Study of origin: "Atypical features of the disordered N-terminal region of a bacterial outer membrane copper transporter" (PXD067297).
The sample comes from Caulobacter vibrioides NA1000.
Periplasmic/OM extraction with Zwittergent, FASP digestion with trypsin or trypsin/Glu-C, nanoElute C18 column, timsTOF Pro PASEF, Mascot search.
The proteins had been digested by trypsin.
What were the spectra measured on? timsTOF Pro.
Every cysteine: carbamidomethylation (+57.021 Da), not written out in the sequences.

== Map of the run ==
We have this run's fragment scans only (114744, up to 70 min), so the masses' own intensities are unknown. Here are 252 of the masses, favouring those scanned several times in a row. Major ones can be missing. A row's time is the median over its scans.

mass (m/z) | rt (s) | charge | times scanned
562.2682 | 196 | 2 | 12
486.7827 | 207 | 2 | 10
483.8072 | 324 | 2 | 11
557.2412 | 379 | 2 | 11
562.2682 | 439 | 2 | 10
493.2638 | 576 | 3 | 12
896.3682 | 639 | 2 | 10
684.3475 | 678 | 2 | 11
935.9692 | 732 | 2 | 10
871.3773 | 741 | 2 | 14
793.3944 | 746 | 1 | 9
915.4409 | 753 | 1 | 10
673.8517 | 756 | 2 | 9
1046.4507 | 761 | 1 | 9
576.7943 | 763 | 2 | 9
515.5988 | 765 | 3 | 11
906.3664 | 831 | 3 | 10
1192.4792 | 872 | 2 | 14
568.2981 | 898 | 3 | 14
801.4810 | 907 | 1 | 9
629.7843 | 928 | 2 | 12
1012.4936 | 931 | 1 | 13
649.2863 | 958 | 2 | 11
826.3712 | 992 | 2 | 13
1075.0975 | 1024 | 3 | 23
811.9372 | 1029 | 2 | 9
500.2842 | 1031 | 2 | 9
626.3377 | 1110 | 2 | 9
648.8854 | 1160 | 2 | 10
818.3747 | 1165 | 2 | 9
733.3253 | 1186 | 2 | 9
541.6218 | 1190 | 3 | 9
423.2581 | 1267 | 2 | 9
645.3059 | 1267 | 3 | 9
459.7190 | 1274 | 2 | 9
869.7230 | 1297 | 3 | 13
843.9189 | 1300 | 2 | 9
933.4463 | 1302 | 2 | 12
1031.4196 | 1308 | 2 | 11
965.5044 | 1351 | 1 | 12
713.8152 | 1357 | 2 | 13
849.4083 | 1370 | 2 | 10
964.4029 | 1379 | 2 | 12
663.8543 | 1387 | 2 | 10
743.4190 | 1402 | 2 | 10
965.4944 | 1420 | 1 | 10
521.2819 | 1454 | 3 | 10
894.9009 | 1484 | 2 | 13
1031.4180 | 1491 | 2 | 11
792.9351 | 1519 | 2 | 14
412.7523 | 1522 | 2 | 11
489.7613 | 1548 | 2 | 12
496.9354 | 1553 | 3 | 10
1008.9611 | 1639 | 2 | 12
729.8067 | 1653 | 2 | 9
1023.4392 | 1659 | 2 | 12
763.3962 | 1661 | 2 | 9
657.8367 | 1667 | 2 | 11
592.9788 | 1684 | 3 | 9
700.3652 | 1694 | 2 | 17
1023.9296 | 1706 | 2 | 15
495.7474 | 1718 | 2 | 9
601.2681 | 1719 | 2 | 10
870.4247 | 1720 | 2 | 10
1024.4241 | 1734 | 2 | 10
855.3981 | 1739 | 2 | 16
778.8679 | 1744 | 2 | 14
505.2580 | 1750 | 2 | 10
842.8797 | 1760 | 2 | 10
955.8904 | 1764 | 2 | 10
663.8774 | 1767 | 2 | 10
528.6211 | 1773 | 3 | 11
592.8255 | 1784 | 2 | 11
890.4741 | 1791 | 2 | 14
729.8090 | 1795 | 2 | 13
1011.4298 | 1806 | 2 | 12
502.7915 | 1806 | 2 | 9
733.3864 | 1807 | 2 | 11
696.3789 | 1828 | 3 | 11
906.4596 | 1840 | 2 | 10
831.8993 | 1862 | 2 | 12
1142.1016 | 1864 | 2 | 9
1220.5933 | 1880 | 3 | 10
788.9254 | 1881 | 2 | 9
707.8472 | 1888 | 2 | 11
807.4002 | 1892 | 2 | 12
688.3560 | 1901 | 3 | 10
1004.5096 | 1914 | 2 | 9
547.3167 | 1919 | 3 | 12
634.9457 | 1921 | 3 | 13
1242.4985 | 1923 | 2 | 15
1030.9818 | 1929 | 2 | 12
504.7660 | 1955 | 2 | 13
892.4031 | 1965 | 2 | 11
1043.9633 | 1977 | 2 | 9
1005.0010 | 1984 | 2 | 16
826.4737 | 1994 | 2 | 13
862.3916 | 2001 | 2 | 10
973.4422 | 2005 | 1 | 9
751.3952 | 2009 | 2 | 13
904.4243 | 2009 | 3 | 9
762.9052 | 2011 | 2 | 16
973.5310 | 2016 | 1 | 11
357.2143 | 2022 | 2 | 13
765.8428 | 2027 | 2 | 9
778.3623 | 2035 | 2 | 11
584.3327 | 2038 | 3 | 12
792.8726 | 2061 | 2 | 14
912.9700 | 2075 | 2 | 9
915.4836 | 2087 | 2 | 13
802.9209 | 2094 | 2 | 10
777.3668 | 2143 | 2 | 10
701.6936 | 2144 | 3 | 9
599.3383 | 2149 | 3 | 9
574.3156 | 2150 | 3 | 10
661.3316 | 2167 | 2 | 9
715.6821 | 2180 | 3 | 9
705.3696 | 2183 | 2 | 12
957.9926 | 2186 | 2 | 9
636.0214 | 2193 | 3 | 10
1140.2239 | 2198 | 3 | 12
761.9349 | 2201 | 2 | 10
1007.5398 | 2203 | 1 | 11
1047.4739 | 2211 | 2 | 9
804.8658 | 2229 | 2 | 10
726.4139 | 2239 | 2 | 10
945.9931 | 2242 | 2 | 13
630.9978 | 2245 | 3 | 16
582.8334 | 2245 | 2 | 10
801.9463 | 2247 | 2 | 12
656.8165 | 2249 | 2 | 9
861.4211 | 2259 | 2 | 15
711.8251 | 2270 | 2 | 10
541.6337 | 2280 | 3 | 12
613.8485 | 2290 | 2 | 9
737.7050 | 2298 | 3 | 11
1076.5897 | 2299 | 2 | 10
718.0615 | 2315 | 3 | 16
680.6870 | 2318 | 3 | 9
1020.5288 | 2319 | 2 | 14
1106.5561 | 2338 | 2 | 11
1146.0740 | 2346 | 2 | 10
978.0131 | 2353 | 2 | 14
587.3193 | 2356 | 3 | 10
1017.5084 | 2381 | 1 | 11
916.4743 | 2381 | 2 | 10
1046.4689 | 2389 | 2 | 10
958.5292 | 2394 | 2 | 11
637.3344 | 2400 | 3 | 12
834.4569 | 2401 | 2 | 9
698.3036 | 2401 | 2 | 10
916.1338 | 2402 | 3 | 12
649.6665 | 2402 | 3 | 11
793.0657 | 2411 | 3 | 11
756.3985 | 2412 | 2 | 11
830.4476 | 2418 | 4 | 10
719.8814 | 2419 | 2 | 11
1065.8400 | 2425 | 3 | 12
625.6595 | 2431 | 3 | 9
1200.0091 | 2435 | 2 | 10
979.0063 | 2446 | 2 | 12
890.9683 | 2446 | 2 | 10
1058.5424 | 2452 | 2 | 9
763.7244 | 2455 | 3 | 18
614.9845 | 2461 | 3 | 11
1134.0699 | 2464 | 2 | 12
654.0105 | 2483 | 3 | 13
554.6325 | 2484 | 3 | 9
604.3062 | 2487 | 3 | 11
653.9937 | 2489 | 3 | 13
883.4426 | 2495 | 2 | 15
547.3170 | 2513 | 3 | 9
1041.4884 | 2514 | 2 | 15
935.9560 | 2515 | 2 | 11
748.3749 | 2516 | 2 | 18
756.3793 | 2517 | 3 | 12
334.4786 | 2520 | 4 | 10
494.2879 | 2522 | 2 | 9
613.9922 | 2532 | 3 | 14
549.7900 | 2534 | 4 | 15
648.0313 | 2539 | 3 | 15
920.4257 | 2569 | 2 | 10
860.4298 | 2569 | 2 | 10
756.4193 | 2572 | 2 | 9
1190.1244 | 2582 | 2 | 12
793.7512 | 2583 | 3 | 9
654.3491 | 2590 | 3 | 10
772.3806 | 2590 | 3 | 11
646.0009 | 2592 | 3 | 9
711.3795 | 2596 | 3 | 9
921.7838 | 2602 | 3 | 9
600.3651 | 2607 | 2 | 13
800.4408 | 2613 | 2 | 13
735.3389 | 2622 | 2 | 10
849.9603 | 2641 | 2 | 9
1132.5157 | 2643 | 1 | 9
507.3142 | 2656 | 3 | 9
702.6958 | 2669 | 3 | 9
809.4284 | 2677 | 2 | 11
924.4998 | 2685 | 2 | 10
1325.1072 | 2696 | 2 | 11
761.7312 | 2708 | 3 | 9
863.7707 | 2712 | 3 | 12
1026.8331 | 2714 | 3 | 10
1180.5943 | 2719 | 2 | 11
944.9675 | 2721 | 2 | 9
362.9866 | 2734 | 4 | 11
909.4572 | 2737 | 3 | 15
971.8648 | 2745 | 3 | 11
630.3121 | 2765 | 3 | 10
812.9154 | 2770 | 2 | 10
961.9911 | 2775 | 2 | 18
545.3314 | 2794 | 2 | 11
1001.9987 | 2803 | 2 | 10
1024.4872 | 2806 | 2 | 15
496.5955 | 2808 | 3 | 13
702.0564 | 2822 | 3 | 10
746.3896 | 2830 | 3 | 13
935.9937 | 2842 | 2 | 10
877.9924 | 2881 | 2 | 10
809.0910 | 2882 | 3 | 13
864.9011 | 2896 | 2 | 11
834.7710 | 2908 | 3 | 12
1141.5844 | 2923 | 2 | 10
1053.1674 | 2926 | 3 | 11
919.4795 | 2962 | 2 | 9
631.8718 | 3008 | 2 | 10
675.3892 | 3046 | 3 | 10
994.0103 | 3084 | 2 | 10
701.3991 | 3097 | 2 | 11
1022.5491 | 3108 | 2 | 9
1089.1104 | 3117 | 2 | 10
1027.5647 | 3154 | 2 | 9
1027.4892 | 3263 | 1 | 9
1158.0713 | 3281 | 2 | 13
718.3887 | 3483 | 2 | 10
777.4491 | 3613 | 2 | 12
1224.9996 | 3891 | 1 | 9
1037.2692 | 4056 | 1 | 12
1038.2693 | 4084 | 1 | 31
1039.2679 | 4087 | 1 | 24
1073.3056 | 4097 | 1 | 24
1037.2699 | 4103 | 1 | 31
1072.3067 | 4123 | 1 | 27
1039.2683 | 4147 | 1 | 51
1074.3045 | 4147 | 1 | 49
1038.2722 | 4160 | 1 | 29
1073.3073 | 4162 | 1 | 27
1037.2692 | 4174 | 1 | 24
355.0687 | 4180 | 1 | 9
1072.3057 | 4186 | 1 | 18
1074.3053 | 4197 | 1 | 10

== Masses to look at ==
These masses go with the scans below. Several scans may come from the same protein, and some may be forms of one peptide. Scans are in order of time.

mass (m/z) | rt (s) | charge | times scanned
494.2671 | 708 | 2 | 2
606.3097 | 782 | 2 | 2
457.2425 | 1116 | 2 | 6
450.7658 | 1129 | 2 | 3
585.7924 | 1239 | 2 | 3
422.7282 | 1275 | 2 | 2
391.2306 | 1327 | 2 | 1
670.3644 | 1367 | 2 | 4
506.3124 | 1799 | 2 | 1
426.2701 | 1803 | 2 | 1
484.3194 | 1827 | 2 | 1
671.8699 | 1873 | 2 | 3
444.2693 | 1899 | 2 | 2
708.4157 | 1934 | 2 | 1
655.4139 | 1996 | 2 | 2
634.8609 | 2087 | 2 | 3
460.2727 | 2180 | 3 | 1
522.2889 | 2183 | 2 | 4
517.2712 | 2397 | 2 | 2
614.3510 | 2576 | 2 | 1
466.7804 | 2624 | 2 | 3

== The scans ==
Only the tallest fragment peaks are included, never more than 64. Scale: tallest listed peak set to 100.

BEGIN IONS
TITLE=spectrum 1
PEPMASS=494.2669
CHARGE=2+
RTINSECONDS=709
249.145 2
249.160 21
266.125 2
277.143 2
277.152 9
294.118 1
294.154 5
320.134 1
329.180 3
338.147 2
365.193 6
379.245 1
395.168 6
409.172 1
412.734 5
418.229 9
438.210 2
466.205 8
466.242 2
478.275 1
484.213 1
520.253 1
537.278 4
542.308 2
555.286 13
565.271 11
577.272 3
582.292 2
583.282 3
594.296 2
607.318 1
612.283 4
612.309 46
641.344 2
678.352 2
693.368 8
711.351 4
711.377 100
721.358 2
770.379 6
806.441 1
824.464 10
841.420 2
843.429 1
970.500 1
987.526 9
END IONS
Candidate: YIVGHAEAK (prob. 99%)
Protein: ATP-dependent protease ATPase subunit HslU (hslU, B8GW06)
Interpreted peaks: 418.229 [y4] | 555.286 [y5] | 612.309 [y6] | 711.377 [y7] | 824.464 [y8] | 412.734 [y8++] | 277.152 [b2] | 641.344 [b6] | 770.379 [b7] | 841.420 [b8] | 329.180 [y3-H2O] | 537.278 [y5-H2O] | 594.296 [y6-H2O] | 693.368 [y7-H2O] | 806.441 [y8-H2O] | 249.160 [a2] | 987.526 [parent] | 266.125 [internal GHA] | 294.154 [internal VGH] | 320.134 [internal HAE-H2O] | 338.147 [internal HAE] | 365.193 [internal VGHA] | 395.168 [internal GHAE]

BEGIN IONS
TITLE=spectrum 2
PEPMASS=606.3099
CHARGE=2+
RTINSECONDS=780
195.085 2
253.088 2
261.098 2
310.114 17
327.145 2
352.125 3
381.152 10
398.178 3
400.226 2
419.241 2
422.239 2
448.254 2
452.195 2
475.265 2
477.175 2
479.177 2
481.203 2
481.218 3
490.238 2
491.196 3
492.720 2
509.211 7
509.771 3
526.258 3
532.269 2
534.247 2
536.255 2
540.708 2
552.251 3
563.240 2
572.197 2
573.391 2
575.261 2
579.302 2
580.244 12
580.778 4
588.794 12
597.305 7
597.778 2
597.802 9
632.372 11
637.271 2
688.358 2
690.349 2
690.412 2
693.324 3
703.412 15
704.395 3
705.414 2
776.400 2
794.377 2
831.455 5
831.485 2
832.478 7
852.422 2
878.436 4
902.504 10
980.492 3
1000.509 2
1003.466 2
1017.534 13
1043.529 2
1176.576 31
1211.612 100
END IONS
Candidate: GHDAQALTTAAR (prob. 99%)
Protein: Ribonuclease, CafA family (CCNA_02426, A0A0H3C9R2)
Interpreted peaks: 632.372 [y6] | 703.412 [y7] | 831.455 [y8] | 902.504 [y9] | 1017.534 [y10] | 195.085 [b2] | 310.114 [b3] | 381.152 [b4] | 509.211 [b5] | 580.244 [b6] | 693.324 [b7] | 794.377 [b8] | 400.226 [y4-H2O] | 1000.509 [y10-NH3] | 491.196 [b5-H2O] | 481.218 [a5] | 552.251 [a6] | 597.305 [parent-H2O++] | 597.802 [parent-NH3++] | 1211.612 [parent]

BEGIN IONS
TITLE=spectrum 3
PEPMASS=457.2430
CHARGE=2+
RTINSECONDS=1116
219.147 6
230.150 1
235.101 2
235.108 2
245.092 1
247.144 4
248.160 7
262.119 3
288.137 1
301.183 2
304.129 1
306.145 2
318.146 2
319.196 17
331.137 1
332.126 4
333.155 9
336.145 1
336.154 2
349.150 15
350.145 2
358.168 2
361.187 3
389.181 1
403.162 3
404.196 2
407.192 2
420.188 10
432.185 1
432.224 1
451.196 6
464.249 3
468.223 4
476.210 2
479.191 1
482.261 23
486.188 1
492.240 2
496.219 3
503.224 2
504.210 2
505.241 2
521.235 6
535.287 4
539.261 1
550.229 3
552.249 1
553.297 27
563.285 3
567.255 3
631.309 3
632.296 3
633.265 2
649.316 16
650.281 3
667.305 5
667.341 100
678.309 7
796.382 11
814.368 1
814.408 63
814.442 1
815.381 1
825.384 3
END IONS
Candidate: VFNAYATK (prob. 99%)
Protein: Large ribosomal subunit protein uL10 (rplJ, B8GZW1)
Interpreted peaks: 248.160 [y2] | 319.196 [y3] | 482.261 [y4] | 553.297 [y5] | 667.341 [y6] | 814.408 [y7] | 247.144 [b2] | 361.187 [b3] | 432.224 [b4] | 230.150 [y2-H2O] | 301.183 [y3-H2O] | 464.249 [y4-H2O] | 535.287 [y5-H2O] | 219.147 [a2] | 235.108 [internal AY] | 262.119 [internal FN] | 306.145 [internal AYA] | 318.146 [internal YAT-H2O] | 333.155 [internal FNA] | 336.154 [internal YAT] | 349.150 [internal NAY] | 407.192 [internal AYAT] | 420.188 [internal NAYA] | 496.219 [internal FNAY]

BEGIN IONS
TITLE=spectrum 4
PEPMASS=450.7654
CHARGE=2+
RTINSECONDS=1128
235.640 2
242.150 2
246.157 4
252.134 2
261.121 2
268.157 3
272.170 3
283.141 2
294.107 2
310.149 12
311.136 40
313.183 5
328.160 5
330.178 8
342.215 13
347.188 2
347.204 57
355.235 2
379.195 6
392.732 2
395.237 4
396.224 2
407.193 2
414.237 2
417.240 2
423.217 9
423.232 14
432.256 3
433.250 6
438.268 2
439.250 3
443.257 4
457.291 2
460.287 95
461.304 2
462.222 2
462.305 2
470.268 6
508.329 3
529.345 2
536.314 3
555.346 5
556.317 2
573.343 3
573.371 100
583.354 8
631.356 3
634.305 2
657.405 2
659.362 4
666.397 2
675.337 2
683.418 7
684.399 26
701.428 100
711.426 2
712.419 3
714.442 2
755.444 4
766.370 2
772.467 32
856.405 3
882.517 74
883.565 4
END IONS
Candidate: QAQLITAR (prob. 99%)
Protein: Cystine transport system permease protein (CCNA_01507, A0A0H3C842)
Interpreted peaks: 246.157 [y2] | 347.204 [y3] | 460.287 [y4] | 573.371 [y5] | 701.428 [y6] | 772.467 [y7] | 328.160 [b3] | 330.178 [y3-NH3] | 443.257 [y4-NH3] | 683.418 [y6-H2O] | 684.399 [y6-NH3] | 342.215 [y6-H2O++] | 755.444 [y7-NH3] | 310.149 [b3-H2O] | 311.136 [b3-NH3] | 423.232 [b4-H2O] | 536.314 [b5-H2O] | 242.150 [internal QL] | 355.235 [internal QLI]

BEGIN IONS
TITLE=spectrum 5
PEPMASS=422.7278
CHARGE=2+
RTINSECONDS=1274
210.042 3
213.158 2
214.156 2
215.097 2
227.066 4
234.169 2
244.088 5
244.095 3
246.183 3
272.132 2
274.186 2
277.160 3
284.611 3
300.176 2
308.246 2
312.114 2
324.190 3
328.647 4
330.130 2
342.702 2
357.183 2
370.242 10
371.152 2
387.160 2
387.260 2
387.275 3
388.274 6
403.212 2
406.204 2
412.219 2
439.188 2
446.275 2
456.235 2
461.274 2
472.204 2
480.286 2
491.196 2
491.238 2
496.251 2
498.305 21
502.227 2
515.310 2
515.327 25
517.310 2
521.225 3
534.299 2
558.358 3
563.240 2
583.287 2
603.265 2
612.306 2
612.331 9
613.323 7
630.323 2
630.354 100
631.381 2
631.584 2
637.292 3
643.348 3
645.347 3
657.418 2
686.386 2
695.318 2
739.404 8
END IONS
Candidate: DVDQIVR (prob. 95%)
Protein: ATP-dependent protease ATPase subunit HslU (hslU, B8GW06)
Interpreted peaks: 274.186 [y2] | 387.275 [y3] | 515.327 [y4] | 630.354 [y5] | 330.130 [b3] | 370.242 [y3-NH3] | 498.305 [y4-NH3] | 613.323 [y5-NH3] | 312.114 [b3-H2O] | 213.158 [internal IV]

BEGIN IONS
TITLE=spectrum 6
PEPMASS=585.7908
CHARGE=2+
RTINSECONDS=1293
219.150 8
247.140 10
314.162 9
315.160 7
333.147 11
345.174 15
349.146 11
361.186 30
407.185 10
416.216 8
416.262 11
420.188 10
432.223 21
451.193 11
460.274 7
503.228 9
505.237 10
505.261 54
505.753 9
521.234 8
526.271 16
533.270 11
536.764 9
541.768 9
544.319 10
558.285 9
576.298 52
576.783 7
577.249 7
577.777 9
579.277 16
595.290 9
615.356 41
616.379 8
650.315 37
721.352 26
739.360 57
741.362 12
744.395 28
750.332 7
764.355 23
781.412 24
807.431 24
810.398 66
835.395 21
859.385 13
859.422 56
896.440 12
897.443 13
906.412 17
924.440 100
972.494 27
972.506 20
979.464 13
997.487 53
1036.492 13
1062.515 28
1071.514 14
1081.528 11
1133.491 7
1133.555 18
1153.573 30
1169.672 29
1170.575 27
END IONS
Against scan 3, this peptide measures about 257.10 Da heavier. Recurring here: that scan's b2, b3 and b4. Moved by the same mass: that scan's y2 to 505.261 (y5 here), y3 to 576.298 (y6 here), y4 to 739.360 (y7 here), y5 to 810.398 (y8 here), y6 to 924.440 (y9 here).
Candidate: VFNAYATKDAA (prob. 99%)
Protein: Large ribosomal subunit protein uL10 (rplJ, B8GZW1)
Interpreted peaks: 505.261 [y5] | 576.298 [y6] | 739.360 [y7] | 810.398 [y8] | 924.440 [y9] | 1071.514 [y10] | 247.140 [b2] | 361.186 [b3] | 432.223 [b4] | 595.290 [b5] | 505.753 [b9++] | 1081.528 [b10] | 558.285 [y6-H2O] | 721.352 [y7-H2O] | 219.150 [a2] | 576.783 [parent-H2O++] | 1170.575 [parent] | 345.174 [internal TKD] | 416.216 [internal ATKD] | 420.188 [internal NAYA]
Likely interfering peptide: ATTDSAYEALK, charge 2, m/z 585.29; its peaks: 460.274 [y4] | 781.412 [y7] | 896.440 [y8] | 997.487 [y9]

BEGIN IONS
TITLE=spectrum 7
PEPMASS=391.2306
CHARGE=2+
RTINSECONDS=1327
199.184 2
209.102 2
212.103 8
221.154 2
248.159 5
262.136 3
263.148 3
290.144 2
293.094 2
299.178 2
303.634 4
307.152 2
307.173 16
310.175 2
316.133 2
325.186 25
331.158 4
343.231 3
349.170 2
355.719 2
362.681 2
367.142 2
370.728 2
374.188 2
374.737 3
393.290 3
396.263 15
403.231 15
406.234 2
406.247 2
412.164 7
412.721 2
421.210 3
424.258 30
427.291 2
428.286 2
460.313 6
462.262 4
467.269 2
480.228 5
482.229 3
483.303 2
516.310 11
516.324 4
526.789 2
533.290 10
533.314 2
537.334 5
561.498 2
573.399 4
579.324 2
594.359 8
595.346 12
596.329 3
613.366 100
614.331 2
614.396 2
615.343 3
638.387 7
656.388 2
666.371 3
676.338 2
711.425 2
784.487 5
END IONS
Candidate: APPILDR (prob. 80%)
Protein: Ribonuclease, CafA family (CCNA_02426, A0A0H3C9R2), if the peptide is right
Interpreted peaks: 290.144 [y2] | 403.231 [y3] | 516.310 [y4] | 613.366 [y5] | 355.719 [y6++] | 595.346 [y5-H2O] | 596.329 [y5-NH3]

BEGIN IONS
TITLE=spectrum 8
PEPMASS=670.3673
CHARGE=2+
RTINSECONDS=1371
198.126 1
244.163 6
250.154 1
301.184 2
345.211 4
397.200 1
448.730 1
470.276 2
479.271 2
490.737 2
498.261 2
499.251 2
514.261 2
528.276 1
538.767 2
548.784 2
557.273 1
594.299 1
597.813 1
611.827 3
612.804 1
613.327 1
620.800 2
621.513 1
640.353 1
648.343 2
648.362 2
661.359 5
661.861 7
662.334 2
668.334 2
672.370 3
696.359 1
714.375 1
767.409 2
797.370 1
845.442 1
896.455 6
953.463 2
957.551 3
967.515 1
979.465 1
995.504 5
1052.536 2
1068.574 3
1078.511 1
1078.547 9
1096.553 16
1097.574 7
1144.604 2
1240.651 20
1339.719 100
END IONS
Candidate: VPADLRDEVTPK (prob. 99%)
Protein: ATP-dependent protease ATPase subunit HslU (hslU, B8GW06)
Interpreted peaks: 244.163 [y2] | 345.211 [y3] | 957.551 [y8] | 479.271 [y8++] | 1240.651 [y11] | 767.409 [b7] | 896.455 [b8] | 448.730 [b8++] | 995.504 [b9] | 498.261 [b9++] | 1096.553 [b10] | 548.784 [b10++] | 470.276 [y8-H2O++] | 528.276 [y9-NH3++] | 611.827 [y11-H2O++] | 250.154 [b3-H2O] | 1078.547 [b10-H2O] | 967.515 [a9] | 661.359 [parent-H2O++] | 661.861 [parent-NH3++] | 1339.719 [parent] | 514.261 [internal LRDE] | 668.334 [internal PADLRD]

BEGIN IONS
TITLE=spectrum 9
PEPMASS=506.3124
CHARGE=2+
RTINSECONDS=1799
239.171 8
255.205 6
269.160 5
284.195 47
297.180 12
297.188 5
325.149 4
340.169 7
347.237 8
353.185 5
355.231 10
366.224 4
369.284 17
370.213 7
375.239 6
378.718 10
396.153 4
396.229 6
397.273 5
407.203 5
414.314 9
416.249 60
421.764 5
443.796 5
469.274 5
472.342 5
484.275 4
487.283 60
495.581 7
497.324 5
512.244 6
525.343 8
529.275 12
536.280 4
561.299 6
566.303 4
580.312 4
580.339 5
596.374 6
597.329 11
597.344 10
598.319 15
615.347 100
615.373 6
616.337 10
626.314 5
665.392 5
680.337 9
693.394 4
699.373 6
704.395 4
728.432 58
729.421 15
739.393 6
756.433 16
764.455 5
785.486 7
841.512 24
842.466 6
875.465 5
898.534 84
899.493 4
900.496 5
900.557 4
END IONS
Candidate: IGLIQAPATK (prob. 99%)
Protein: Large ribosomal subunit protein uL10 (rplJ, B8GZW1)
Interpreted peaks: 416.249 [y4] | 487.283 [y5] | 615.347 [y6] | 728.432 [y7] | 841.512 [y8] | 898.534 [y9] | 284.195 [b3] | 525.343 [b5] | 596.374 [b6] | 764.455 [b8] | 469.274 [y5-H2O] | 597.329 [y6-H2O] | 598.319 [y6-NH3] | 355.231 [internal LIQ]

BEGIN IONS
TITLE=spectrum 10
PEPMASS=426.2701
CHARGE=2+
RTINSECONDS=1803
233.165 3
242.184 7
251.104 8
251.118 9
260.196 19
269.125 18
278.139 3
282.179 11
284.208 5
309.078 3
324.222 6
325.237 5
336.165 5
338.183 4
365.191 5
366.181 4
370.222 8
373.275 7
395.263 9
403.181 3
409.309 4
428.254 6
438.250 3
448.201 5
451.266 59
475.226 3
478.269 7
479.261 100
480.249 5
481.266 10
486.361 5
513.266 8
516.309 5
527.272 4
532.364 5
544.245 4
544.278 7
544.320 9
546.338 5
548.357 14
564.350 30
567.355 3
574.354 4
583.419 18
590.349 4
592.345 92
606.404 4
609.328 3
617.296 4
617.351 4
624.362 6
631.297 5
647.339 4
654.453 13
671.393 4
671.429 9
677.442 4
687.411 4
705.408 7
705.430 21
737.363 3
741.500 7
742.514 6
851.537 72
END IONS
Candidate: QS[Dehydrated]APLLLK (prob. 90%)
Protein: Cystine transport system permease protein (CCNA_01507, A0A0H3C842)
Interpreted peaks: 260.196 [y2] | 373.275 [y3] | 486.361 [y4] | 583.419 [y5] | 654.453 [y6] | 269.125 [b3] | 366.181 [b4] | 479.261 [b5] | 592.345 [b6] | 705.430 [b7] | 242.184 [y2-H2O] | 251.118 [b3-H2O] | 687.411 [b7-H2O] | 338.183 [a4] | 451.266 [a5] | 564.350 [a6] | 851.537 [parent] | 282.179 [internal APL] | 395.263 [internal APLL]

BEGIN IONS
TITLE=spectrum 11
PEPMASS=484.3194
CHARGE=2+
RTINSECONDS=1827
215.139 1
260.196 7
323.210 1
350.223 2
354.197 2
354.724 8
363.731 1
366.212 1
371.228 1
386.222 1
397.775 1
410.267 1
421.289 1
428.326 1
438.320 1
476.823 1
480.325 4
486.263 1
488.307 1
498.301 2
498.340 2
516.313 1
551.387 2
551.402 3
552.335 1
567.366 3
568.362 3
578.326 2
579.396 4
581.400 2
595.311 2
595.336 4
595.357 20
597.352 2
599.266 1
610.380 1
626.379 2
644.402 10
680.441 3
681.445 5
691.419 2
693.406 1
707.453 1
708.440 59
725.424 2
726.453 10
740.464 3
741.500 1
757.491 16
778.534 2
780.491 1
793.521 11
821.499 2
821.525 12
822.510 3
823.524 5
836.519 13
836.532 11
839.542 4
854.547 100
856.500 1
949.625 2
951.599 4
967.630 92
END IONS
Candidate: LPIRVELK (prob. 99%)
Protein: ATP-dependent protease ATPase subunit HslU (hslU, B8GW06)
Interpreted peaks: 260.196 [y2] | 488.307 [y4] | 644.402 [y5] | 757.491 [y6] | 854.547 [y7] | 480.325 [b4] | 579.396 [b5] | 708.440 [b6] | 354.724 [b6++] | 821.525 [b7] | 371.228 [y3-H2O] | 740.464 [y6-NH3] | 836.532 [y7-H2O] | 691.419 [b6-NH3] | 551.402 [a5] | 680.441 [a6] | 967.630 [parent] | 498.301 [internal IRVE] | 595.357 [internal PIRVE]

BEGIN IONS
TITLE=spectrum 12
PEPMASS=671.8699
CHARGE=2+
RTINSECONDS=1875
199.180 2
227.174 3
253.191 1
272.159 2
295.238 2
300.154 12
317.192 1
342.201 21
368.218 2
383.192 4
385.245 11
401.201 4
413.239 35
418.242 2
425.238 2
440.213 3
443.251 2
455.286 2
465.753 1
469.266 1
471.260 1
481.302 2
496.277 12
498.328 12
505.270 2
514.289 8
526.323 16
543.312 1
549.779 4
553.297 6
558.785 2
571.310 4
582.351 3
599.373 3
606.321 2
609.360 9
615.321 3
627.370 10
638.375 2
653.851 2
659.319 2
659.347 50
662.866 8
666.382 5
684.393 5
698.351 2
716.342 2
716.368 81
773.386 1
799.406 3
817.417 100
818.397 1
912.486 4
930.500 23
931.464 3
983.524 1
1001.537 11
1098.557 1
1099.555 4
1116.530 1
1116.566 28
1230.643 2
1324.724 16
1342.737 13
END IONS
Candidate: ILDALTGPGSTAAR (prob. 99%)
Protein: ATP-dependent protease ATPase subunit HslU (hslU, B8GW06)
Interpreted peaks: 317.192 [y3] | 418.242 [y4] | 505.270 [y5] | 659.347 [y7] | 716.368 [y8] | 817.417 [y9] | 930.500 [y10] | 465.753 [y10++] | 1001.537 [y11] | 1116.566 [y12] | 558.785 [y12++] | 615.321 [y13++] | 227.174 [b2] | 342.201 [b3] | 413.239 [b4] | 526.323 [b5] | 627.370 [b6] | 684.393 [b7] | 698.351 [y8-H2O] | 799.406 [y9-H2O] | 912.486 [y10-H2O] | 983.524 [y11-H2O] | 1098.557 [y12-H2O] | 549.779 [y12-H2O++] | 606.321 [y13-H2O++] | 609.360 [b6-H2O] | 666.382 [b7-H2O] | 199.180 [a2] | 385.245 [a4] | 498.328 [a5] | 599.373 [a6] | 662.866 [parent-H2O++] | 1342.737 [parent] | 272.159 [internal LTG] | 300.154 [internal LDA] | 401.201 [internal DALT]

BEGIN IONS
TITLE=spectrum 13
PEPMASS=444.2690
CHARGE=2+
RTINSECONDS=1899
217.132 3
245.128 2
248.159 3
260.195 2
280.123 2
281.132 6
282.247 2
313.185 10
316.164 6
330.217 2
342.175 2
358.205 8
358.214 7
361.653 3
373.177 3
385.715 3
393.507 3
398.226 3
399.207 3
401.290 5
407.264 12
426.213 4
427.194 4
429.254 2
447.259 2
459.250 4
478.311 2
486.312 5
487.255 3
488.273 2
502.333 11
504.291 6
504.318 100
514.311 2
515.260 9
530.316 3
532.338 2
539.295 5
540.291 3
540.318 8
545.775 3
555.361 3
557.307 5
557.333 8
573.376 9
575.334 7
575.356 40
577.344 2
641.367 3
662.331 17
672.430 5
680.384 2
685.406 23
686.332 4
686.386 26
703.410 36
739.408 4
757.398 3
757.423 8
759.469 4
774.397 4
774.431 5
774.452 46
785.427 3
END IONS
Candidate: LAQAPFLK (prob. 99%)
Protein: ATP-dependent protease ATPase subunit HslU (hslU, B8GW06)
Interpreted peaks: 260.195 [y2] | 407.264 [y3] | 504.318 [y4] | 575.356 [y5] | 703.410 [y6] | 774.452 [y7] | 313.185 [b3] | 686.386 [y6-NH3] | 757.423 [y7-NH3] | 217.132 [internal PF-CO] | 245.128 [internal PF] | 316.164 [internal APF] | 358.214 [internal PFL]

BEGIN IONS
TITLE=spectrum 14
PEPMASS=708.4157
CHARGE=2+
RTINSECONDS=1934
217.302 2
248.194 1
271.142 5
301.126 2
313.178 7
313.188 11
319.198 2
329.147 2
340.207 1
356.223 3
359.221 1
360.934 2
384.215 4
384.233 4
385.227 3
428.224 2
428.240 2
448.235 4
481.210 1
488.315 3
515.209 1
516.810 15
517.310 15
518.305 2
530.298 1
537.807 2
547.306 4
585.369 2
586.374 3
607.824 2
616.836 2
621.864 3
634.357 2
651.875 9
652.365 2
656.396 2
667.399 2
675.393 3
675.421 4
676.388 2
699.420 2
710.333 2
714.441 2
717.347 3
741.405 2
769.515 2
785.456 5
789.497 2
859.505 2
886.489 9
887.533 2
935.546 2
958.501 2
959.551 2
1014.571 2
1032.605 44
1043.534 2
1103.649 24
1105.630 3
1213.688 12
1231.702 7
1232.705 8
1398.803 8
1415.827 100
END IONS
Compared with scan 13, the neutral mass is about 528.29 Da heavier. The peaks in common include that scan's b3. Moved by the same mass: scan 13's y3 to 935.546 (y8 here), y4 to 1032.605 (y9 here), y5 to 1103.649 (y10 here), y6 to 1231.702 (y11 here).
Candidate: LAQAPFLKVEATK (prob. 99%)
Protein: ATP-dependent protease ATPase subunit HslU (hslU, B8GW06)
Interpreted peaks: 319.198 [y3] | 448.235 [y4] | 547.306 [y5] | 675.393 [y6] | 935.546 [y8] | 1032.605 [y9] | 516.810 [y9++] | 1103.649 [y10] | 1231.702 [y11] | 651.875 [y12++] | 313.188 [b3] | 1213.688 [y11-H2O] | 699.420 [parent-H2O++] | 1415.827 [parent] | 271.142 [internal AQA] | 517.310 [y9++ M+1] | 1232.705 [y11 M+1]

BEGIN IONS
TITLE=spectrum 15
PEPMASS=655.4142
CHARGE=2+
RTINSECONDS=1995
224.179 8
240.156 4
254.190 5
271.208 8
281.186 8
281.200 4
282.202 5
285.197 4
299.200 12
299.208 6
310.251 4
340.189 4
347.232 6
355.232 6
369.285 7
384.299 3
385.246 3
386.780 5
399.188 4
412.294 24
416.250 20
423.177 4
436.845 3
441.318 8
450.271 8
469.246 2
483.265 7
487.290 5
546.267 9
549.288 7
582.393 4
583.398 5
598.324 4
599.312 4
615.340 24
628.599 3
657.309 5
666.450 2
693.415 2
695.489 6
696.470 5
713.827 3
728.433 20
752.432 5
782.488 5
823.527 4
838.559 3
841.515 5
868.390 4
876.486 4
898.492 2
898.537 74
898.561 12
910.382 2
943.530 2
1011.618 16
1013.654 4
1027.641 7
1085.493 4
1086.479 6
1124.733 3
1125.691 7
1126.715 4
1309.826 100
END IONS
Against scan 9, the neutral mass is about 298.20 Da heavier. Shared peaks include scan 9's y4, y5, y6, y7, y8 and y9. Shifted by that mass: scan 9's b3 to 582.393 (b6 here).
Candidate: GKLIGLIQAPATK (prob. 99%)
Protein: Large ribosomal subunit protein uL10 (rplJ, B8GZW1)
Interpreted peaks: 416.250 [y4] | 487.290 [y5] | 615.340 [y6] | 728.433 [y7] | 841.515 [y8] | 898.537 [y9] | 1011.618 [y10] | 299.208 [b3] | 412.294 [b4] | 582.393 [b6] | 695.489 [b7] | 823.527 [b8] | 598.324 [y6-NH3] | 281.200 [b3-H2O] | 271.208 [a3] | 384.299 [a4] | 1309.826 [parent] | 355.232 [internal LIQ]

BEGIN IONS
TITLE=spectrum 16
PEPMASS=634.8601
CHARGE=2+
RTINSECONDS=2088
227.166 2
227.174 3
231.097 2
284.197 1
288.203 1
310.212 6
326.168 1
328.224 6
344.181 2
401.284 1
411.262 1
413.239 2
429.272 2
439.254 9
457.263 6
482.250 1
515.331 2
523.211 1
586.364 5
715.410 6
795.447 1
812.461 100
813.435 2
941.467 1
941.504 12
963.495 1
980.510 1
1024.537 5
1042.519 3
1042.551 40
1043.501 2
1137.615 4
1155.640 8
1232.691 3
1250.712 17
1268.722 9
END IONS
Candidate: ILTEPEANLIR (prob. 99%)
Protein: ATP-dependent protease ATPase subunit HslU (hslU, B8GW06)
Interpreted peaks: 288.203 [y2] | 401.284 [y3] | 515.331 [y4] | 586.364 [y5] | 715.410 [y6] | 812.461 [y7] | 941.504 [y8] | 1042.551 [y9] | 1155.640 [y10] | 227.174 [b2] | 328.224 [b3] | 457.263 [b4] | 795.447 [y7-NH3] | 1024.537 [y9-H2O] | 1137.615 [y10-H2O] | 310.212 [b3-H2O] | 439.254 [b4-H2O] | 429.272 [a4] | 1268.722 [parent] | 231.097 [internal TE] | 326.168 [internal LTE-H2O] | 344.181 [internal LTE]

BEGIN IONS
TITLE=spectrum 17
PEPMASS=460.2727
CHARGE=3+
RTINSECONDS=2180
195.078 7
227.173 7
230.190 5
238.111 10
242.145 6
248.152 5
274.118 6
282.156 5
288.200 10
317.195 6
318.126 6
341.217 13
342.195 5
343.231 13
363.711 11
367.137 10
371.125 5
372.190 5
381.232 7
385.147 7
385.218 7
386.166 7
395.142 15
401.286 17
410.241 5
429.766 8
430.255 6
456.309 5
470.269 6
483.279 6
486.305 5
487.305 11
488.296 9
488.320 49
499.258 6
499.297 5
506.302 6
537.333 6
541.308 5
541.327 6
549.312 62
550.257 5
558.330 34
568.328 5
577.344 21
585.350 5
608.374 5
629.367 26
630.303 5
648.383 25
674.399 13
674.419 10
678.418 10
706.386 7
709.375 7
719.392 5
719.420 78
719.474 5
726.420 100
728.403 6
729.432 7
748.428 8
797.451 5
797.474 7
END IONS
Candidate: IAGVLQAPAAQLAR (prob. 90%)
Protein: Large ribosomal subunit protein uL10 (rplJ, B8GZW1)
Interpreted peaks: 487.305 [y4] | 558.330 [y5] | 629.367 [y6] | 726.420 [y7] | 363.711 [y7++] | 797.474 [y8] | 242.145 [b3] | 341.217 [b4] | 470.269 [y4-NH3] | 541.308 [y5-NH3]

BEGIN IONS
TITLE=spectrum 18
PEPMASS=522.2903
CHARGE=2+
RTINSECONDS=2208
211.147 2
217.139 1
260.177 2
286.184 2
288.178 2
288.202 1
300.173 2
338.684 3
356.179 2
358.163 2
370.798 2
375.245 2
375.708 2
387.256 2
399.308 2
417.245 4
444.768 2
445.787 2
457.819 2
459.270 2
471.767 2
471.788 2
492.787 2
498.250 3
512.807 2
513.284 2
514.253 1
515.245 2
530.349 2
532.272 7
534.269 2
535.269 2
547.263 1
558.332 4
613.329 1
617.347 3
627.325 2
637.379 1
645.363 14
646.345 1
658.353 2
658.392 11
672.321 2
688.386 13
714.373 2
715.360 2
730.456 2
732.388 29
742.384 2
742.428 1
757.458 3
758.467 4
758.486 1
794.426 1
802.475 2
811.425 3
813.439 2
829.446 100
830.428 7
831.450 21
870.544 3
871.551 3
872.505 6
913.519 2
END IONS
Candidate: TLPSLDELR (prob. 99%)
Protein: Large ribosomal subunit protein uL10 (rplJ, B8GZW1)
Interpreted peaks: 288.202 [y2] | 417.245 [y3] | 532.272 [y4] | 645.363 [y5] | 732.388 [y6] | 829.446 [y7] | 471.767 [y8++] | 627.325 [b6] | 515.245 [y4-NH3] | 714.373 [y6-H2O] | 715.360 [y6-NH3] | 811.425 [y7-H2O] | 513.284 [parent-H2O++] | 358.163 [internal LDE]

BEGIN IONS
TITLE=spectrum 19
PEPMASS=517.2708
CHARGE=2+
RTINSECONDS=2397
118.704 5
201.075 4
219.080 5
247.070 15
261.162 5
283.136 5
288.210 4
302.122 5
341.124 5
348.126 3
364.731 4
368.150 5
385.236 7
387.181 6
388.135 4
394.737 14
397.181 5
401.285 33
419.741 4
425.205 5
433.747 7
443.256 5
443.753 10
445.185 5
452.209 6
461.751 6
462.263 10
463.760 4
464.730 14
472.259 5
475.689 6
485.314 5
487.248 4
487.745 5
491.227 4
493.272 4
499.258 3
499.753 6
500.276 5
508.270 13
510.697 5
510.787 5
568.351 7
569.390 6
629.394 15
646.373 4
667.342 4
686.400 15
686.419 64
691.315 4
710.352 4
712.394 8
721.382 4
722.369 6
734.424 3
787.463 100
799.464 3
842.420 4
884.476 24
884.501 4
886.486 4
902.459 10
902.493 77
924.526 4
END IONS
Candidate: MDTGLDLLR (prob. 99%)
Protein: Cystine transport system permease protein (CCNA_01507, A0A0H3C842)
Interpreted peaks: 401.285 [y3] | 629.394 [y5] | 686.419 [y6] | 787.463 [y7] | 902.493 [y8] | 247.070 [b2] | 348.126 [b3] | 385.236 [y7-H2O++] | 884.476 [y8-H2O] | 219.080 [a2] | 508.270 [parent-H2O++]

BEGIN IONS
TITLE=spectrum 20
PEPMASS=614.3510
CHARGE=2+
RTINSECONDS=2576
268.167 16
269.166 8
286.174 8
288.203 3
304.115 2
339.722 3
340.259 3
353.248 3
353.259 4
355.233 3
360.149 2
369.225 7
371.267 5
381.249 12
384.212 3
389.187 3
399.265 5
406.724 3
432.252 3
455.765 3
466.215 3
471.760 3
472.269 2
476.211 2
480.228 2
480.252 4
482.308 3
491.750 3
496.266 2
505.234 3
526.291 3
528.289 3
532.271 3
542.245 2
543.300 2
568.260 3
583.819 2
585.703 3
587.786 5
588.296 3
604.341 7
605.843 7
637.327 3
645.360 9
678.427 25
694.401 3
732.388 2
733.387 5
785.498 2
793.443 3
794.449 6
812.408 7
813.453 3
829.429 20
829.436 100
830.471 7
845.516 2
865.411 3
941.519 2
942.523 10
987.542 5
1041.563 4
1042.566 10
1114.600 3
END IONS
Against scan 18, this peptide measures about 184.12 Da heavier. The peaks in common include that scan's y2, y4, y5, y6, y7 and y8++.
Candidate: LATLPSLDELR (prob. 99%)
Protein: Large ribosomal subunit protein uL10 (rplJ, B8GZW1)
Interpreted peaks: 288.203 [y2] | 532.271 [y4] | 645.360 [y5] | 732.388 [y6] | 829.436 [y7] | 942.523 [y8] | 471.760 [y8++] | 1114.600 [y10] | 286.174 [b3] | 399.265 [b4] | 812.408 [y7-NH3] | 268.167 [b3-H2O] | 381.249 [b4-H2O] | 678.427 [b7-H2O] | 793.443 [b8-H2O] | 371.267 [a4] | 605.843 [parent-NH3++] | 542.245 [internal PSLDE]

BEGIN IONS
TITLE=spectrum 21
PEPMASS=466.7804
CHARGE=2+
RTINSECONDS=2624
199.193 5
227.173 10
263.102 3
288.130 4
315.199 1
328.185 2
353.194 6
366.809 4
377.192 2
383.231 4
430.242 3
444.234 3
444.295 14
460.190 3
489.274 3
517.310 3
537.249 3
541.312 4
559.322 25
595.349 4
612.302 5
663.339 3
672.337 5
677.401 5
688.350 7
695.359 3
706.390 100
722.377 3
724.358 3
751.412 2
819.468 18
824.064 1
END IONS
Candidate: IIFDLVGR (prob. 99%)
Protein: Ribonuclease, CafA family (CCNA_02426, A0A0H3C9R2)
Interpreted peaks: 444.295 [y4] | 559.322 [y5] | 706.390 [y6] | 819.468 [y7] | 227.173 [b2] | 489.274 [b4] | 541.312 [y5-H2O] | 263.102 [internal FD] | 328.185 [internal DLV]

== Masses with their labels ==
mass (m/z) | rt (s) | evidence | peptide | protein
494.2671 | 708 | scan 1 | YIVGHAEAK | hslU
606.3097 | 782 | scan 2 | GHDAQALTTAAR | Ribonuclease, CafA family (A0A0H3C9R2)
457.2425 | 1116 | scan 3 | VFNAYATK | rplJ
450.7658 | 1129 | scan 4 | QAQLITAR | Cystine transport system permease protein (A0A0H3C842)
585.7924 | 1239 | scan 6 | VFNAYATKDAA | rplJ
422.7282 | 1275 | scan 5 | DVDQIVR | hslU
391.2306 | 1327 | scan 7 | APPILDR (uncertain) | Ribonuclease, CafA family (A0A0H3C9R2), if the peptide is right
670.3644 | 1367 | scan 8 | VPADLRDEVTPK | hslU
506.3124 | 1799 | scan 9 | IGLIQAPATK | rplJ
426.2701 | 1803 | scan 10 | QS[Dehydrated]APLLLK | Cystine transport system permease protein (A0A0H3C842)
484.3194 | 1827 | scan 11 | LPIRVELK | hslU
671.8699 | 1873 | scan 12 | ILDALTGPGSTAAR | hslU
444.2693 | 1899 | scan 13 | LAQAPFLK | hslU
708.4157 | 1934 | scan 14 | LAQAPFLKVEATK | hslU
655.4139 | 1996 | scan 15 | GKLIGLIQAPATK | rplJ
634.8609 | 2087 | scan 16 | ILTEPEANLIR | hslU
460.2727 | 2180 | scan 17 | IAGVLQAPAAQLAR | rplJ
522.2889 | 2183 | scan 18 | TLPSLDELR | rplJ
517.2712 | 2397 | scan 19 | MDTGLDLLR | Cystine transport system permease protein (A0A0H3C842)
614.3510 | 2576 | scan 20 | LATLPSLDELR | rplJ
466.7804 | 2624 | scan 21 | IIFDLVGR | Ribonuclease, CafA family (A0A0H3C9R2)

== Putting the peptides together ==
- Scans 1, 5, 8, 11, 12, 13, 14 and 16: 8 peptides of ATP-dependent protease ATPase subunit HslU (hslU, B8GW06). These scans cover residues 16-24, 40-51, 73-85, 95-101, 131-144, 313-320 and 330-340 of its 430 residues.
- Scans 2 and 21: 2 peptides of Ribonuclease, CafA family (CCNA_02426, A0A0H3C9R2). These scans cover residues 220-239 of its 353 residues. Scan 7 may belong here too.
- Scans 3, 6, 9, 15, 17, 18 and 20: 7 peptides of Large ribosomal subunit protein uL10 (rplJ, B8GZW1). These scans cover residues 124-172 of its 172 residues.
- Scans 4, 10 and 19: 3 peptides of Cystine transport system permease protein (CCNA_01507, A0A0H3C842). These scans cover residues 1-17 and 174-181 of its 219 residues.